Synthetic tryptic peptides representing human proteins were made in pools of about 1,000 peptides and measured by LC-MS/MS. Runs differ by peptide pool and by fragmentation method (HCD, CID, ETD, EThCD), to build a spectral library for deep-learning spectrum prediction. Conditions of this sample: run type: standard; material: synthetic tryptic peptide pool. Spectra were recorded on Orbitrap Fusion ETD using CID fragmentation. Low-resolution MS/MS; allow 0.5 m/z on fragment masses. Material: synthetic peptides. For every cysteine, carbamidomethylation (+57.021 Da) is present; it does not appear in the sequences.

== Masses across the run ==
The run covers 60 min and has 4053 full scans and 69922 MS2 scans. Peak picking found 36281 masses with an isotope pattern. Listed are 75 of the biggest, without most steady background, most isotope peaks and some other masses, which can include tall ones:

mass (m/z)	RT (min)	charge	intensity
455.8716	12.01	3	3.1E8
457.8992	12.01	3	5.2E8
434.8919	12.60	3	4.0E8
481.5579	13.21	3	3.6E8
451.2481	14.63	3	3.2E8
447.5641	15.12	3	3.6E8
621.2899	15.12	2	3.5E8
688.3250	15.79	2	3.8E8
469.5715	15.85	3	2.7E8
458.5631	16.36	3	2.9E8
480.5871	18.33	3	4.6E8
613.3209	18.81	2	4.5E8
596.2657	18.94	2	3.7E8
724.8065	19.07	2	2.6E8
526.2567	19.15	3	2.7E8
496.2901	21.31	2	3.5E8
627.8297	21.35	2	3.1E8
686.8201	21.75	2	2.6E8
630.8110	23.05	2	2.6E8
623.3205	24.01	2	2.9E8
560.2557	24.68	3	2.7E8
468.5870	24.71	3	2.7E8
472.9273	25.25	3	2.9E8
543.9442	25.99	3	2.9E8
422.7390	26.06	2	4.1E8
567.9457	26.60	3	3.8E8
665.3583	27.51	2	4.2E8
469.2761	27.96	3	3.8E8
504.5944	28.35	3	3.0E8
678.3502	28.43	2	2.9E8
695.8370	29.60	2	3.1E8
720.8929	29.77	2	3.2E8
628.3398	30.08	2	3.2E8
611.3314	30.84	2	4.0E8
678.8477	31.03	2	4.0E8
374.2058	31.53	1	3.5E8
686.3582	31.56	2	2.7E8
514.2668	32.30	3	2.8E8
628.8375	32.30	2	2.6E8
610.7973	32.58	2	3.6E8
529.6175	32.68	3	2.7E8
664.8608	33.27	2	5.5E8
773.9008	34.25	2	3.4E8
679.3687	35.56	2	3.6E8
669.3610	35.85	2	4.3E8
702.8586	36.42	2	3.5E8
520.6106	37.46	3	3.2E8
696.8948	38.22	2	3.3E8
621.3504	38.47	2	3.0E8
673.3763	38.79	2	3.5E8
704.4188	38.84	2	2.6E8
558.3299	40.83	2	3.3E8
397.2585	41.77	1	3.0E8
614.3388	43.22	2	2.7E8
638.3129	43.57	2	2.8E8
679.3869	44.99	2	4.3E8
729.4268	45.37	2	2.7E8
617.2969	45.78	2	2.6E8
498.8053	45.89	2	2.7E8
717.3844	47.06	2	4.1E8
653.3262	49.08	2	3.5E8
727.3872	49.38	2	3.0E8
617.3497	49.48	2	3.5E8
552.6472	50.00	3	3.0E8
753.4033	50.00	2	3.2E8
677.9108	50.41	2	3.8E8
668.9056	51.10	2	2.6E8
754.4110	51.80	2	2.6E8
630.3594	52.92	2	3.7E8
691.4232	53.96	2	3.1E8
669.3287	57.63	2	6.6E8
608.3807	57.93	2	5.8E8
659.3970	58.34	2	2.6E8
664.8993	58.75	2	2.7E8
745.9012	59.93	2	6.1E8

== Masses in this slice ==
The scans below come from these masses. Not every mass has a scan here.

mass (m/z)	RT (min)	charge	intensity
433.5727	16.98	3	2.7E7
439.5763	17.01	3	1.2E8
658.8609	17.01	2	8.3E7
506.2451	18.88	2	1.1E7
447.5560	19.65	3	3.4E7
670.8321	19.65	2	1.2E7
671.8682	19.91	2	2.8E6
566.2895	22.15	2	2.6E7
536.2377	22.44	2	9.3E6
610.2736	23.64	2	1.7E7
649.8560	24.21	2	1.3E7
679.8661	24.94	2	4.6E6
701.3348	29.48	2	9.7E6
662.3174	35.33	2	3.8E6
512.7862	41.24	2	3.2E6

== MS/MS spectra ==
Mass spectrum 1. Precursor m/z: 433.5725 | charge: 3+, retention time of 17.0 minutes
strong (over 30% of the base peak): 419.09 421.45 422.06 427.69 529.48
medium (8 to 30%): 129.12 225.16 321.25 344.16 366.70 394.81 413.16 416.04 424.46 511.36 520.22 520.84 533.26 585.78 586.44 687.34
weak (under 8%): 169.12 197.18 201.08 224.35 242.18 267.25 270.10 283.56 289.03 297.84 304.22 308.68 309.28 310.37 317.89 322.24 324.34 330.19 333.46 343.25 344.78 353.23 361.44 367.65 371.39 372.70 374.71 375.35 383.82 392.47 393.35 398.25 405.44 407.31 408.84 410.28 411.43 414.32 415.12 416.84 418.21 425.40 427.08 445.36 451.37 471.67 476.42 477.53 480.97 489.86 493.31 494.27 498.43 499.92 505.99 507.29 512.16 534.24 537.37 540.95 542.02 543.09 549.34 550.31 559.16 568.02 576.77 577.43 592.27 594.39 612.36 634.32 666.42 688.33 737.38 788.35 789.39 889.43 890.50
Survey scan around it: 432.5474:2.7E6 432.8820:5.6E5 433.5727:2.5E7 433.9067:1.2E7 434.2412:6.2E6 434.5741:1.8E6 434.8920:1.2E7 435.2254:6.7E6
Sequences that fit:
#1 KLPATTAT(-h2o)PDSSK, uncertain
#2 KLPATT(-h2o)ATPDSSK, outside chance
Fragment annotation (first sequence): 129.12 (y(1)-H2O) | 225.16 (b(2)-NH3) | 242.18 (b(2)) | 308.68 (y(6)++) | 321.25 (y(3) or b(3)-H2O) | 344.16 (y(7)++) | 394.81 (y(8)++) | 410.28 (b(4)) | 418.21 (y(4)-H2O) | 427.69 (parent-H2O+++) | 493.31 (b(5)-H2O) | 511.36 (b(5)) | 512.16 (b(5) 13C) | 520.22 (y(11)-H2O++) | 529.48 (y(11)++) | 533.26 (y(5)) | 534.24 (y(5) 13C) | 585.78 (y(12)++) | 612.36 (b(6)) | 687.34 (y(7)) | 688.33 (y(7) 13C) | 788.35 (y(8)) | 789.39 (y(8) 13C) | 889.43 (y(9)) | 890.50 (y(9) 13C)

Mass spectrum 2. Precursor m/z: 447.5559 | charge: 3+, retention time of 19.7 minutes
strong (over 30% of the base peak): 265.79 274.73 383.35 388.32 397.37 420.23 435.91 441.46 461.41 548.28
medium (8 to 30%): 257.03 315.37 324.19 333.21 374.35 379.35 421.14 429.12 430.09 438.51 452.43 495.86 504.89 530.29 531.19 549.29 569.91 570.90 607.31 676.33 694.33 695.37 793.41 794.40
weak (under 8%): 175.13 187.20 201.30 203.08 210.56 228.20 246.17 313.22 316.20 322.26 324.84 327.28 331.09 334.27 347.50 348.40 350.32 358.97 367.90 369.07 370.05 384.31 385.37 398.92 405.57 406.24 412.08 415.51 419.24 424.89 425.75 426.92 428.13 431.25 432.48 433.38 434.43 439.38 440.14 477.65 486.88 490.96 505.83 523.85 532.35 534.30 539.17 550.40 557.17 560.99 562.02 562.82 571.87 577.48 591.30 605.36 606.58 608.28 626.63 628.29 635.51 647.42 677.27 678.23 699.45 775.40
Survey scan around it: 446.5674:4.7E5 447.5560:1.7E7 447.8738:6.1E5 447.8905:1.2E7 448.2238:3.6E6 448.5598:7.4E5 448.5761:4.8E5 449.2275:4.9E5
Sequences that fit:
#1 SDKEFSVQSSAR, secure
Fragment annotation: 203.08 (b(2)) | 246.17 (y(2)) | 274.73 (y(5)++) | 315.37 (y(6)-H2O++) | 324.19 (y(6)++) | 331.09 (b(3)) | 333.21 (y(3)) | 388.32 (b(7)-H2O++) | 397.37 (b(7)++) | 420.23 (y(4)) | 421.14 (y(4) 13C) | 441.46 (y(8)++) | 452.43 (b(8)-H2O++) | 461.41 (b(8)++) | 495.86 (b(9)-H2O++) | 504.89 (b(9)++) | 530.29 (y(5)-H2O) | 548.28 (y(5)) | 549.29 (y(5) 13C) | 569.91 (y(10)++) | 607.31 (b(5)) | 608.28 (b(5) 13C) | 647.42 (y(6)) | 676.33 (b(6)-H2O) | 694.33 (b(6)) | 695.37 (b(6) 13C) | 793.41 (b(7)) | 794.40 (b(7) 13C)

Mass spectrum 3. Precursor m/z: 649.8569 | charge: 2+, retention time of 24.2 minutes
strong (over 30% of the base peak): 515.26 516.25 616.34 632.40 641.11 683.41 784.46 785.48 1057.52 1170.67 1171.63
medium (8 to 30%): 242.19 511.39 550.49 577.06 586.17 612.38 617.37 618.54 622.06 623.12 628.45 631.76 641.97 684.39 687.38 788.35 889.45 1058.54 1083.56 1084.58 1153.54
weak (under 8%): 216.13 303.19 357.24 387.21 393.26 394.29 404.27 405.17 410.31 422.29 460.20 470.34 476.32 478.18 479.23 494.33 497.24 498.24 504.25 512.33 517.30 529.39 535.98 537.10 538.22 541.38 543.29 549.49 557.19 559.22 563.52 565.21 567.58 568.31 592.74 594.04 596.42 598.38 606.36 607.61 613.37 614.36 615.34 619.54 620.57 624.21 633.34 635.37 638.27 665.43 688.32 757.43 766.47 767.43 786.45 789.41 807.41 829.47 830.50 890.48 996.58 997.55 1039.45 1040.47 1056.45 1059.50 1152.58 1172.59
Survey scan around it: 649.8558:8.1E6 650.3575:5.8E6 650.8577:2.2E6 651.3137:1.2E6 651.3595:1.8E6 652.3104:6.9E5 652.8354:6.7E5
Sequences that fit:
#1 KLPATTATPDSS(-h2o)K, probable
#2 KLPATTATPDS(-h2o)SK, outside chance
Fragment annotation (first sequence): 216.13 (y(2)) | 242.19 (b(2)) | 303.19 (y(3)) | 393.26 (b(4)-NH3) | 410.31 (b(4)) | 494.33 (b(5)-NH3) | 497.24 (y(5)-H2O) | 511.39 (b(5)) | 512.33 (b(5) 13C) | 515.26 (y(5)) | 516.25 (y(5) 13C) | 577.06 (b(12)++ or y(12)-H2O++) | 598.38 (y(6)-H2O) | 612.38 (b(6)) | 613.37 (b(6) 13C) | 616.34 (y(6)) | 617.37 (y(6) 13C) | 641.11 (parent-H2O++) | 665.43 (b(7)-H2O) | 683.41 (b(7)) | 684.39 (b(7) 13C) | 687.38 (y(7)) | 688.32 (y(7) 13C) | 766.47 (b(8)-H2O) | 784.46 (b(8)) | 785.48 (b(8) 13C) | 788.35 (y(8)) | 789.41 (y(8) 13C) | 889.45 (y(9)) | 890.48 (y(9) 13C) | 996.58 (b(10)) | 997.55 (b(10) 13C) | 1057.52 (y(11)) | 1058.54 (y(11) 13C) | 1083.56 (b(11)) | 1084.58 (b(11) 13C) | 1153.54 (y(12)-NH3) | 1170.67 (y(12)) | 1171.63 (y(12) 13C)

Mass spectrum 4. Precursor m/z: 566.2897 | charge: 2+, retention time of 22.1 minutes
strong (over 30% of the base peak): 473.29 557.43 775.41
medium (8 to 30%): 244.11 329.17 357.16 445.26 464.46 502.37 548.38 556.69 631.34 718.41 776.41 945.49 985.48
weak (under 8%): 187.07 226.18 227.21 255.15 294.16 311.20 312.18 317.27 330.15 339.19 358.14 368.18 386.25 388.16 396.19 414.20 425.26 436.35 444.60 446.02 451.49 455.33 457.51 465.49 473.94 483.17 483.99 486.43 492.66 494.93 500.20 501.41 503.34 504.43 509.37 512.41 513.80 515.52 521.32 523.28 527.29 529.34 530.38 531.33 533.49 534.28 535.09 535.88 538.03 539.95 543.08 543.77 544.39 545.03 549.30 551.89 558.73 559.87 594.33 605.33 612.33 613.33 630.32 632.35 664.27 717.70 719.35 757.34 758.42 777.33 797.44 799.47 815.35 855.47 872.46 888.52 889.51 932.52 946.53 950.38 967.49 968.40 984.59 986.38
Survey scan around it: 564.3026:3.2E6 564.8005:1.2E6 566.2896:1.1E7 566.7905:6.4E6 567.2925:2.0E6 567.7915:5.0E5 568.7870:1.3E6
Sequences that fit:
#1 GEGLGSEGQGIK, secure
Fragment annotation: 187.07 (b(2)) | 244.11 (b(3)) | 317.27 (y(3)) | 329.17 (a(4)) | 339.19 (b(4)-H2O) | 357.16 (b(4)) | 358.14 (b(4) 13C) | 386.25 (a(5)) | 396.19 (b(5)-H2O) | 414.20 (b(5)) | 445.26 (y(4)) | 464.46 (y(10)-H2O++) | 473.29 (y(10)++) | 483.17 (b(6)-H2O) | 483.99 (b(6)-H2O 13C) | 502.37 (y(5)) | 503.34 (y(5) 13C) | 557.43 (parent-H2O++) | 612.33 (b(7)-H2O) | 630.32 (b(7)) | 631.34 (y(6)) | 632.35 (y(6) 13C) | 718.41 (y(7)) | 719.35 (y(7) 13C) | 757.34 (y(8)-H2O) | 775.41 (y(8)) | 776.41 (y(8) 13C) | 797.44 (b(9)-H2O) | 815.35 (b(9)) | 888.52 (y(9)) | 889.51 (y(9) 13C) | 945.49 (y(10)) | 946.53 (y(10) 13C) | 967.49 (b(11)-H2O) | 985.48 (b(11)) | 986.38 (b(11) 13C)

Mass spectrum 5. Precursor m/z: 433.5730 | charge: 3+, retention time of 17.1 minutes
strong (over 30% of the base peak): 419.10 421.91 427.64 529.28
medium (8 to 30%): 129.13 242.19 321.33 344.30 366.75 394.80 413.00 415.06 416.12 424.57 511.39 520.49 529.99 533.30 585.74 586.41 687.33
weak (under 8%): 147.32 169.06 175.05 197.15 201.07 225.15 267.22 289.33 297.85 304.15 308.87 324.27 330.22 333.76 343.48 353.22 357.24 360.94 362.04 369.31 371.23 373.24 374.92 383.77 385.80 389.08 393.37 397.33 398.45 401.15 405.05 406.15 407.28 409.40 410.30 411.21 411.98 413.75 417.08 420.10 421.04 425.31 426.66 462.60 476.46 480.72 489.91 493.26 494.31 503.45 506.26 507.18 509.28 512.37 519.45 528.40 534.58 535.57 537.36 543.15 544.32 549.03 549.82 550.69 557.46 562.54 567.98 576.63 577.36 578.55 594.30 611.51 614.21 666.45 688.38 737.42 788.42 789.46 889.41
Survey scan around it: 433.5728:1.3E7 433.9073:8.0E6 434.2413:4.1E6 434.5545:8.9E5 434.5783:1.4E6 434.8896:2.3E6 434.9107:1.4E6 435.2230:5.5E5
Sequences that fit:
#1 KLPATTAT(-h2o)PDSSK, uncertain
#2 KLPATT(-h2o)ATPDSSK, outside chance
Fragment annotation (first sequence): 129.13 (y(1)-H2O) | 242.19 (b(2)) | 321.33 (y(3) or b(3)-H2O) | 344.30 (y(7)++) | 394.80 (y(8)++) | 410.30 (b(4)) | 427.64 (parent-H2O+++) | 511.39 (b(5)) | 512.37 (b(5) 13C) | 520.49 (y(11)-H2O++) | 529.28 (y(11)++) | 533.30 (y(5)) | 585.74 (y(12)++) | 687.33 (y(7)) | 688.38 (y(7) 13C) | 788.42 (y(8)) | 789.46 (y(8) 13C) | 889.41 (y(9))

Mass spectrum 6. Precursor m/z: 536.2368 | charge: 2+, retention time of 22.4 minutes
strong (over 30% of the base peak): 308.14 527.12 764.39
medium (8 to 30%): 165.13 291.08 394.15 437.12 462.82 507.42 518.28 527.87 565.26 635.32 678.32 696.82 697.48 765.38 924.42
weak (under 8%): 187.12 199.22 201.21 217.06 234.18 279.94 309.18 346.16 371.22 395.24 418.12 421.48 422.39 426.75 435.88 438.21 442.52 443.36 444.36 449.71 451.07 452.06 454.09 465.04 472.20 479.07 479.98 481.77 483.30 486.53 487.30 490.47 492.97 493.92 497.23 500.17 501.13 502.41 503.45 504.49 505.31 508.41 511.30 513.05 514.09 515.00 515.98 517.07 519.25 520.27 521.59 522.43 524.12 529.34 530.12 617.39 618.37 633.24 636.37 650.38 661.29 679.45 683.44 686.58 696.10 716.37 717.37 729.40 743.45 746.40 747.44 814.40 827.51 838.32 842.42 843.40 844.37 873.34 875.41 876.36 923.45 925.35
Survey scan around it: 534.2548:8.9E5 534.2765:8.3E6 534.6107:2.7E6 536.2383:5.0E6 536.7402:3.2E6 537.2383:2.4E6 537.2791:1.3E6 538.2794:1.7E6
Sequences that fit:
#1 FCEQICSK, secure
Fragment annotation: 234.18 (y(2)) | 291.08 (b(2)-NH3) | 308.14 (b(2)) | 394.15 (y(3)) | 395.24 (y(3) 13C) | 437.12 (b(3)) | 438.21 (b(3) 13C) | 462.82 (y(7)++) | 507.42 (y(4)) | 508.41 (y(4) 13C) | 527.12 (parent-H2O++) | 565.26 (b(4)) | 635.32 (y(5)) | 636.37 (y(5) 13C) | 661.29 (b(5)-NH3) | 678.32 (b(5)) | 679.45 (b(5) 13C) | 746.40 (y(6)-H2O) | 764.39 (y(6)) | 765.38 (y(6) 13C) | 838.32 (b(6)) | 924.42 (y(7))

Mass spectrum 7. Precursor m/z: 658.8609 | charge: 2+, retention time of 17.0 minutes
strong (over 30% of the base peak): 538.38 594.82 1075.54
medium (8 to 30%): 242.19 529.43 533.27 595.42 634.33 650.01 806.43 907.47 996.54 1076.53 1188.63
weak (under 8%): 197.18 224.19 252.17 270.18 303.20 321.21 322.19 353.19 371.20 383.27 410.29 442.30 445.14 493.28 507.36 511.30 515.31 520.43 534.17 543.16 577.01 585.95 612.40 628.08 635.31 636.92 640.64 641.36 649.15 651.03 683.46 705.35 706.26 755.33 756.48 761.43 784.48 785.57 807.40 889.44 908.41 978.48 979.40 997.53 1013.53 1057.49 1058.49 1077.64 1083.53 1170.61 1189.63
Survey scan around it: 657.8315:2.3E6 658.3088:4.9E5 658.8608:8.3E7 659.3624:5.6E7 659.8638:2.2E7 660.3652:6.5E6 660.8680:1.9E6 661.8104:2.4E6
Compared with scan 3, the neutral mass is about 18.01 Da heavier. Recurring here: that scan's b(2), b(5), b(7), b(8) and b(10). Shifted by that mass: scan 3's y(5) to 533.27, y(6) to 634.33, y(7) to 705.35, y(8) to 806.43, y(9) to 907.47.
Sequences that fit:
#1 KLPATTATPDSSK, secure
Fragment annotation: 242.19 (b(2)) | 511.30 (b(5)) | 529.43 (y(11)-H2O++) | 533.27 (y(5)) | 534.17 (y(5) 13C) | 538.38 (y(11)++) | 594.82 (y(12)++) | 634.33 (y(6)) | 635.31 (y(6) 13C) | 650.01 (parent-H2O++) | 683.46 (b(7)) | 705.35 (y(7)) | 706.26 (y(7) 13C) | 784.48 (b(8)) | 785.57 (b(8) 13C) | 806.43 (y(8)) | 807.40 (y(8) 13C) | 907.47 (y(9)) | 908.41 (y(9) 13C) | 996.54 (b(10)) | 997.53 (b(10) 13C) | 1057.49 (y(11)-H2O) | 1075.54 (y(11)) | 1076.53 (y(11) 13C) | 1188.63 (y(12)) | 1189.63 (y(12) 13C)

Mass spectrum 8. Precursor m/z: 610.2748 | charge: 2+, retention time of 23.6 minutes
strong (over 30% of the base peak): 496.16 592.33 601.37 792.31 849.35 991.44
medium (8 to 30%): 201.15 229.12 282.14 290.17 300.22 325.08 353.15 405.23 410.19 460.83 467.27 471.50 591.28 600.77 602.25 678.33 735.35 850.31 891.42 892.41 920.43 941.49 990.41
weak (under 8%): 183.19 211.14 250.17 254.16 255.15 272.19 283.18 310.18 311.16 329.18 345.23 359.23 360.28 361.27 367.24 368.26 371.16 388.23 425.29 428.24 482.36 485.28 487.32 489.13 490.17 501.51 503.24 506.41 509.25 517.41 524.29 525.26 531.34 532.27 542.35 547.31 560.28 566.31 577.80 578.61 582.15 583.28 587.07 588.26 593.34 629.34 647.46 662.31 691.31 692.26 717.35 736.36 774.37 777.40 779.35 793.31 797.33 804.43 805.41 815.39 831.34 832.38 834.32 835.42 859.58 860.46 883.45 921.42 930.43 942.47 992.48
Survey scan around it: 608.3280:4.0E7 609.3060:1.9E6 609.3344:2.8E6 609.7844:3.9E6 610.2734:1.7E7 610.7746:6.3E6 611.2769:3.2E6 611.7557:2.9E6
Sequences that fit:
#1 EVAAGGGSWDDR, secure
Fragment annotation: 201.15 (a(2)) | 211.14 (b(2)-H2O) | 229.12 (b(2)) | 282.14 (b(3)-H2O) | 290.17 (y(2)) | 300.22 (b(3)) | 353.15 (b(4)-H2O) | 371.16 (b(4)) | 405.23 (y(3)) | 410.19 (b(5)-H2O) | 428.24 (b(5)) | 460.83 (y(9)++) | 467.27 (b(6)-H2O) | 485.28 (b(6)) | 496.16 (y(10)++) | 524.29 (b(7)-H2O) | 525.26 (b(7)-H2O 13C) | 542.35 (b(7)) | 591.28 (y(4)) | 601.37 (parent-H2O++) | 629.34 (b(8)) | 678.33 (y(5)) | 717.35 (y(6)-H2O) | 735.35 (y(6)) | 736.36 (y(6) 13C) | 774.37 (y(7)-H2O) | 792.31 (y(7)) | 793.31 (y(7) 13C) | 815.39 (b(9)) | 831.34 (y(8)-H2O) | 832.38 (y(8)-NH3) | 849.35 (y(8)) | 850.31 (y(8) 13C) | 920.43 (y(9)) | 921.42 (y(9) 13C) | 930.43 (b(10)) | 991.44 (y(10)) | 992.48 (y(10) 13C)

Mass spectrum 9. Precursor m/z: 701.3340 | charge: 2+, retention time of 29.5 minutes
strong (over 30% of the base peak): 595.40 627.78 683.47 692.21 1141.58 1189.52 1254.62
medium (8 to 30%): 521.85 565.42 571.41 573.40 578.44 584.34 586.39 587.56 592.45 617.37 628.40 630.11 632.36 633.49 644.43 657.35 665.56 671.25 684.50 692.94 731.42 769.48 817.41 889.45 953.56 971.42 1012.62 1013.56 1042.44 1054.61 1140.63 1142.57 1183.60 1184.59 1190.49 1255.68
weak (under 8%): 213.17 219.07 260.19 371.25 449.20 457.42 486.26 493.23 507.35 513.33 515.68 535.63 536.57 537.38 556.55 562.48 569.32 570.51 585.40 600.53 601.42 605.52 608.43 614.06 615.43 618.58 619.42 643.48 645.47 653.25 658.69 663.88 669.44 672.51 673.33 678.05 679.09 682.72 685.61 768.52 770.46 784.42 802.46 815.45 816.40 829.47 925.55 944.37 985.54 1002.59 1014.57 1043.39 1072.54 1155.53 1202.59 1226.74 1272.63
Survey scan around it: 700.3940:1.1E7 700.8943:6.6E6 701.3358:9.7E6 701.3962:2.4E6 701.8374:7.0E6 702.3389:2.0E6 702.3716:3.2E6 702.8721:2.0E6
Sequences that fit:
#1 LVPVHYDETEAE, secure
Fragment annotation: 213.17 (b(2)) | 219.07 (y(2)) | 449.20 (y(4)) | 586.39 (y(10)-H2O++) | 592.45 (b(10)++) | 595.40 (y(10)++) | 627.78 (b(11)++) | 692.21 (parent-H2O++) | 953.56 (b(8)) | 1054.61 (b(9)) | 1183.60 (b(10)) | 1184.59 (b(10) 13C) | 1189.52 (y(10)) | 1190.49 (y(10) 13C) | 1254.62 (b(11)) | 1255.68 (b(11) 13C)

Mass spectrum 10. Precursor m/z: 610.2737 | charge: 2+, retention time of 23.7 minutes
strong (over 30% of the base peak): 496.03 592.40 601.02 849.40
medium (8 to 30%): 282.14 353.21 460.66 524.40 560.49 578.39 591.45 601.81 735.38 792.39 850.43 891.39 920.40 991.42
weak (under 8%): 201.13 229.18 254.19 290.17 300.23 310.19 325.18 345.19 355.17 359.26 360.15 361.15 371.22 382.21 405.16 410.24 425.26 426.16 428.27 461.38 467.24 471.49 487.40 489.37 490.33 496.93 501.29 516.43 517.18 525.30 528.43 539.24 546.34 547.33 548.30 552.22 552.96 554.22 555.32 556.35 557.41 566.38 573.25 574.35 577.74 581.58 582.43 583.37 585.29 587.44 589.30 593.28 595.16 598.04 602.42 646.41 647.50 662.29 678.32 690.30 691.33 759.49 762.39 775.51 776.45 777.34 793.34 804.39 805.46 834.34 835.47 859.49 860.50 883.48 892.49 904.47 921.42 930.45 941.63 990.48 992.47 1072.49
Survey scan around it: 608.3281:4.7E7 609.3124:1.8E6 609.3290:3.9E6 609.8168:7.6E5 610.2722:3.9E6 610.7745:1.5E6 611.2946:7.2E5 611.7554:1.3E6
Same precursor as scan 8 and at about the same time. Recurring here: scan 8's y(5), y(6), y(7), y(8), y(9), y(9)++, y(10) and y(10)++.
Sequences that fit:
#1 EVAAGGGSWDDR, secure
Fragment annotation: 201.13 (a(2)) | 229.18 (b(2)) | 282.14 (b(3)-H2O) | 290.17 (y(2)) | 300.23 (b(3)) | 353.21 (b(4)-H2O) | 371.22 (b(4)) | 405.16 (y(3)) | 410.24 (b(5)-H2O) | 428.27 (b(5)) | 460.66 (y(9)++) | 467.24 (b(6)-H2O) | 496.03 (y(10)++) | 524.40 (b(7)-H2O) | 573.25 (y(4)-H2O) | 591.45 (y(4)) | 601.02 (parent-H2O++) | 678.32 (y(5)) | 735.38 (y(6)) | 792.39 (y(7)) | 793.34 (y(7) 13C) | 849.40 (y(8)) | 850.43 (y(8) 13C) | 920.40 (y(9)) | 921.42 (y(9) 13C) | 930.45 (b(10)) | 991.42 (y(10)) | 992.47 (y(10) 13C) | 1072.49 (y(11)-H2O)

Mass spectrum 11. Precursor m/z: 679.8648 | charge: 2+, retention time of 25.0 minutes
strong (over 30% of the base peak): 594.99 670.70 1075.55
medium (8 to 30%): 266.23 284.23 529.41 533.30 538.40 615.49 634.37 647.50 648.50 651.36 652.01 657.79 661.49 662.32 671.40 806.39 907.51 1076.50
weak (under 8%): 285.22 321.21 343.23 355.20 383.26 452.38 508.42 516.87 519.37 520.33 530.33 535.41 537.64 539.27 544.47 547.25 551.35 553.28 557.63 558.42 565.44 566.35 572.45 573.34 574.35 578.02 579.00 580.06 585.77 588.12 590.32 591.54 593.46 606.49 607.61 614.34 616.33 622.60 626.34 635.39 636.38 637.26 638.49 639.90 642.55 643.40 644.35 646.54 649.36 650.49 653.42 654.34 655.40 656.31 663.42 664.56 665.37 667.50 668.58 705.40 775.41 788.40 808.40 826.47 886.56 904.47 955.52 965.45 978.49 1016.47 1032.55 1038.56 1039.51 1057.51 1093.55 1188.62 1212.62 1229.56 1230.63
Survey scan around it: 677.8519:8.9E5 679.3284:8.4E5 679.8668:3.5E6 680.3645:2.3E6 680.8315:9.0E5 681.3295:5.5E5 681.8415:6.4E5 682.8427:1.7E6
Against scan 7, the neutral mass is about 42.01 Da heavier. Shared peaks include scan 7's y(6), y(7), y(8), y(9), y(11), y(11)++, y(12) and y(12)++. Moved by the same mass: that scan's b(2) to 284.23, b(5) to 553.28, b(8) to 826.47, b(10) to 1038.56.
Sequences that fit:
#1 (ac)-KLPATTATPDSSK, probable
Fragment annotation: 266.23 (b(2)-H2O) | 284.23 (b(2)) | 321.21 (y(3)) | 452.38 (b(4)) | 529.41 (y(11)-H2O++) | 533.30 (y(5)) | 535.41 (b(5)-H2O) | 538.40 (y(11)++) | 553.28 (b(5)) | 594.99 (y(12)++) | 634.37 (y(6)) | 670.70 (parent-H2O++) | 705.40 (y(7)) | 788.40 (y(8)-H2O) | 806.39 (y(8)) | 808.40 (b(8)-H2O) | 826.47 (b(8)) | 907.51 (y(9)) | 978.49 (y(10)) | 1038.56 (b(10)) | 1039.51 (b(10) 13C) | 1057.51 (y(11)-H2O) | 1075.55 (y(11)) | 1076.50 (y(11) 13C) | 1188.62 (y(12)) | 1212.62 (b(12))

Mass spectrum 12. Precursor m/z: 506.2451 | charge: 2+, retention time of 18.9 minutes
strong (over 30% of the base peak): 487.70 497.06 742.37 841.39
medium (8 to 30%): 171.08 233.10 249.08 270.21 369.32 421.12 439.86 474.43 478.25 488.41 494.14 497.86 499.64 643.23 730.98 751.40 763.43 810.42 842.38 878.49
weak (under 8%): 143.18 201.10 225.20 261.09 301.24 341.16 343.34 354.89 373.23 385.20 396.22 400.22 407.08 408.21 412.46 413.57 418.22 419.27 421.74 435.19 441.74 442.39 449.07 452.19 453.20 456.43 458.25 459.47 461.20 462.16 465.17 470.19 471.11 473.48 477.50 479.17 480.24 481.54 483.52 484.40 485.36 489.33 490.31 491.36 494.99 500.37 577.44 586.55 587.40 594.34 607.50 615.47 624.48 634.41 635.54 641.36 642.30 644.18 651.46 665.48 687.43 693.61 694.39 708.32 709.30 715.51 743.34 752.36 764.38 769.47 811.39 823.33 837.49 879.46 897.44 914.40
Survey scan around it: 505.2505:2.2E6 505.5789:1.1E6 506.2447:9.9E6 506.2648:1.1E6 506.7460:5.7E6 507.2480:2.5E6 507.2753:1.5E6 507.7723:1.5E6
Sequences that fit:
#1 AVVVHAGEDD, secure
Fragment annotation: 143.18 (a(2)) | 171.08 (b(2)) | 249.08 (y(2)) | 270.21 (b(3)) | 369.32 (b(4)) | 421.12 (y(8)++) | 435.19 (y(4)) | 439.86 (b(9)++) | 488.41 (b(5)-H2O) | 489.33 (b(5)-H2O 13C) | 497.06 (parent-H2O++) | 577.44 (b(6)) | 634.41 (b(7)) | 643.23 (y(6)) | 644.18 (y(6) 13C) | 742.37 (y(7)) | 743.34 (y(7) 13C) | 763.43 (b(8)) | 764.38 (b(8) 13C) | 823.33 (y(8)-H2O) | 841.39 (y(8)) | 842.38 (y(8) 13C) | 878.49 (b(9)) | 879.46 (b(9) 13C)

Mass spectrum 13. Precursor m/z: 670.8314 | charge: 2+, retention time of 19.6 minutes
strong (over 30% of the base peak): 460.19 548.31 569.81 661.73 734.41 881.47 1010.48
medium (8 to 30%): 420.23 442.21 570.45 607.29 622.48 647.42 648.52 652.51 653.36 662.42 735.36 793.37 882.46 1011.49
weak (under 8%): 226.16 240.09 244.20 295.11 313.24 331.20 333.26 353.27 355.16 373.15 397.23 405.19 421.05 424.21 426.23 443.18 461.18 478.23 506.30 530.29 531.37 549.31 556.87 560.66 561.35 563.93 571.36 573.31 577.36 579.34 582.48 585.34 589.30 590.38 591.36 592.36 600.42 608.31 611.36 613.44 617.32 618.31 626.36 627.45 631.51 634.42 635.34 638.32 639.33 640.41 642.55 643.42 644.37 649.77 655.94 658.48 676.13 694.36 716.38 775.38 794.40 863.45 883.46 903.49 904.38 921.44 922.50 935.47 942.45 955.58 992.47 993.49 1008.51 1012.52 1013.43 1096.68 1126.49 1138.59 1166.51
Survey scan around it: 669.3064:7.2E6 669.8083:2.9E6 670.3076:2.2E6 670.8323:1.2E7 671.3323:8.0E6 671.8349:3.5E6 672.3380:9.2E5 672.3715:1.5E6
Same neutral mass as scan 2, at another charge and at about the same time. Shared peaks include that scan's b(5), b(6), b(7), y(3), y(4), y(5), y(6) and y(10)++.
Sequences that fit:
#1 SDKEFSVQSSAR, secure
Fragment annotation: 313.24 (b(3)-H2O) | 331.20 (b(3)) | 333.26 (y(3)) | 420.23 (y(4)) | 421.05 (y(4) 13C) | 442.21 (b(4)-H2O) | 460.19 (b(4)) | 461.18 (b(4) 13C) | 530.29 (y(5)-H2O) | 531.37 (y(5)-NH3) | 548.31 (y(5)) | 549.31 (y(5) 13C) | 569.81 (y(10)++) | 579.34 (a(5)) | 589.30 (b(5)-H2O) | 607.29 (b(5)) | 608.31 (b(5) 13C) | 647.42 (y(6)) | 648.52 (y(6) 13C) | 661.73 (parent-H2O++) | 694.36 (b(6)) | 716.38 (y(7)-H2O) | 734.41 (y(7)) | 735.36 (y(7) 13C) | 775.38 (b(7)-H2O) | 793.37 (b(7)) | 794.40 (b(7) 13C) | 863.45 (y(8)-H2O) | 881.47 (y(8)) | 882.46 (y(8) 13C) | 903.49 (b(8)-H2O) | 921.44 (b(8)) | 922.50 (b(8) 13C) | 992.47 (y(9)-H2O) | 1008.51 (b(9)) | 1010.48 (y(9)) | 1011.49 (y(9) 13C) | 1166.51 (b(11))

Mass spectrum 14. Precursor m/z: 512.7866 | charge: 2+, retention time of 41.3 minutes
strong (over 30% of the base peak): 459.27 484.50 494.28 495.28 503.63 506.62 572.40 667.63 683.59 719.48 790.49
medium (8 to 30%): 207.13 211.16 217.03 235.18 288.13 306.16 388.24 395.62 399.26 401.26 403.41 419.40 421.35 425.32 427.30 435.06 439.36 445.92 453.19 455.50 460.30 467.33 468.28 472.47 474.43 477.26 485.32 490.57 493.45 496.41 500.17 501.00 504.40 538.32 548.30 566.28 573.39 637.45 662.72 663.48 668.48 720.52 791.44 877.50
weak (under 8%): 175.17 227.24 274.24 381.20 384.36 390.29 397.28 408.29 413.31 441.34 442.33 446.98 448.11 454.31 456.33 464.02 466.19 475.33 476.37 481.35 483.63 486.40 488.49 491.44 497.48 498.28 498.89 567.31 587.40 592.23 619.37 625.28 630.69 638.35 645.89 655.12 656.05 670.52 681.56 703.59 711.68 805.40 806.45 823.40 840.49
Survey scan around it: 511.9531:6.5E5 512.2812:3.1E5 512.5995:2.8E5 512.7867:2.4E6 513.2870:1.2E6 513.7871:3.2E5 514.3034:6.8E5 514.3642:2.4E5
Sequences that fit:
#1 FSAFLANVR, secure
Fragment annotation: 175.17 (y(1)) | 207.13 (a(2)) | 217.03 (b(2)-H2O) | 235.18 (b(2)) | 274.24 (y(2)) | 288.13 (b(3)-H2O) | 306.16 (b(3)) | 388.24 (y(3)) | 439.36 (y(8)++) | 453.19 (b(4)) | 454.31 (b(4) 13C) | 459.27 (y(4)) | 460.30 (y(4) 13C) | 503.63 (parent-H2O++) | 548.30 (b(5)-H2O) | 566.28 (b(5)) | 567.31 (b(5) 13C) | 572.40 (y(5)) | 573.39 (y(5) 13C) | 619.37 (b(6)-H2O) | 637.45 (b(6)) | 638.35 (b(6) 13C) | 719.48 (y(6)) | 720.52 (y(6) 13C) | 790.49 (y(7)) | 791.44 (y(7) 13C) | 877.50 (y(8))

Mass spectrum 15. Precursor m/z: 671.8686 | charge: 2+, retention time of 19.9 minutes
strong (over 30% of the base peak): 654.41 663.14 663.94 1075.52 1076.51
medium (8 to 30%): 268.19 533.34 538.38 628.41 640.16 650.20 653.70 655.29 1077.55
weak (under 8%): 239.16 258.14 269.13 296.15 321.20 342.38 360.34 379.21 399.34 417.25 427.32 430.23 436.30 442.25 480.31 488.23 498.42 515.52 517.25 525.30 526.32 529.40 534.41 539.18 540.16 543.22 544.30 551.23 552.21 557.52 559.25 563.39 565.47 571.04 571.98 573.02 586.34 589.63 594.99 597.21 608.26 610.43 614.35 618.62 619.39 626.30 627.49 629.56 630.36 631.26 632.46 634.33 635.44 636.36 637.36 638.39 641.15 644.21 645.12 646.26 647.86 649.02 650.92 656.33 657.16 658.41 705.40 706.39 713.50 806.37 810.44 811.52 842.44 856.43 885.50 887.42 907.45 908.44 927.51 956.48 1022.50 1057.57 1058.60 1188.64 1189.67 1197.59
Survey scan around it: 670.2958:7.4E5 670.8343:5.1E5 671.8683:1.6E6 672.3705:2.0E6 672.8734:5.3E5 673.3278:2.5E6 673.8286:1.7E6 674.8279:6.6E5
Relative to scan 7, this peptide measures about 26.02 Da heavier. The peaks in common include that scan's y(5), y(6), y(7), y(8), y(11), y(11)++ and y(12). Moved by the same mass: that scan's b(2) to 268.19, b(8) to 810.44, b(10) to 1022.50.
Sequences that fit:
#1 (+26)-KLPATTATPDSSK, favoured
Fragment annotation: 268.19 (b(2)) | 321.20 (y(3)) | 533.34 (y(5)) | 534.41 (y(5) 13C) | 538.38 (y(11)++) | 634.33 (y(6)) | 635.44 (y(6) 13C) | 663.14 (parent-H2O++) | 705.40 (y(7)) | 806.37 (y(8)) | 810.44 (b(8)) | 1022.50 (b(10)) | 1057.57 (y(11)-H2O) | 1075.52 (y(11)) | 1076.51 (y(11) 13C) | 1188.64 (y(12)) | 1189.67 (y(12) 13C)

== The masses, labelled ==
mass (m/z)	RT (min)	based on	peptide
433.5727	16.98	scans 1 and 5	KLPATTAT(-h2o)PDSSK (site uncertain)
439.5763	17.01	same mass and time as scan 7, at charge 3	KLPATTATPDSSK
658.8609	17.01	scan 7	KLPATTATPDSSK
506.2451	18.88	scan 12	AVVVHAGEDD
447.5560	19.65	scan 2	SDKEFSVQSSAR
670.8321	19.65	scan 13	SDKEFSVQSSAR
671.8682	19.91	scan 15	(+26)-KLPATTATPDSSK (uncertain)
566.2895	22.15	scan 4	GEGLGSEGQGIK
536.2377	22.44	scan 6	FCEQICSK
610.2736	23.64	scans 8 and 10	EVAAGGGSWDDR
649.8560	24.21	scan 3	KLPATTATPDSS(-h2o)K (site uncertain)
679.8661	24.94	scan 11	(ac)-KLPATTATPDSSK
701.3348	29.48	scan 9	LVPVHYDETEAE
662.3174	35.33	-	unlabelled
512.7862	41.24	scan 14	FSAFLANVR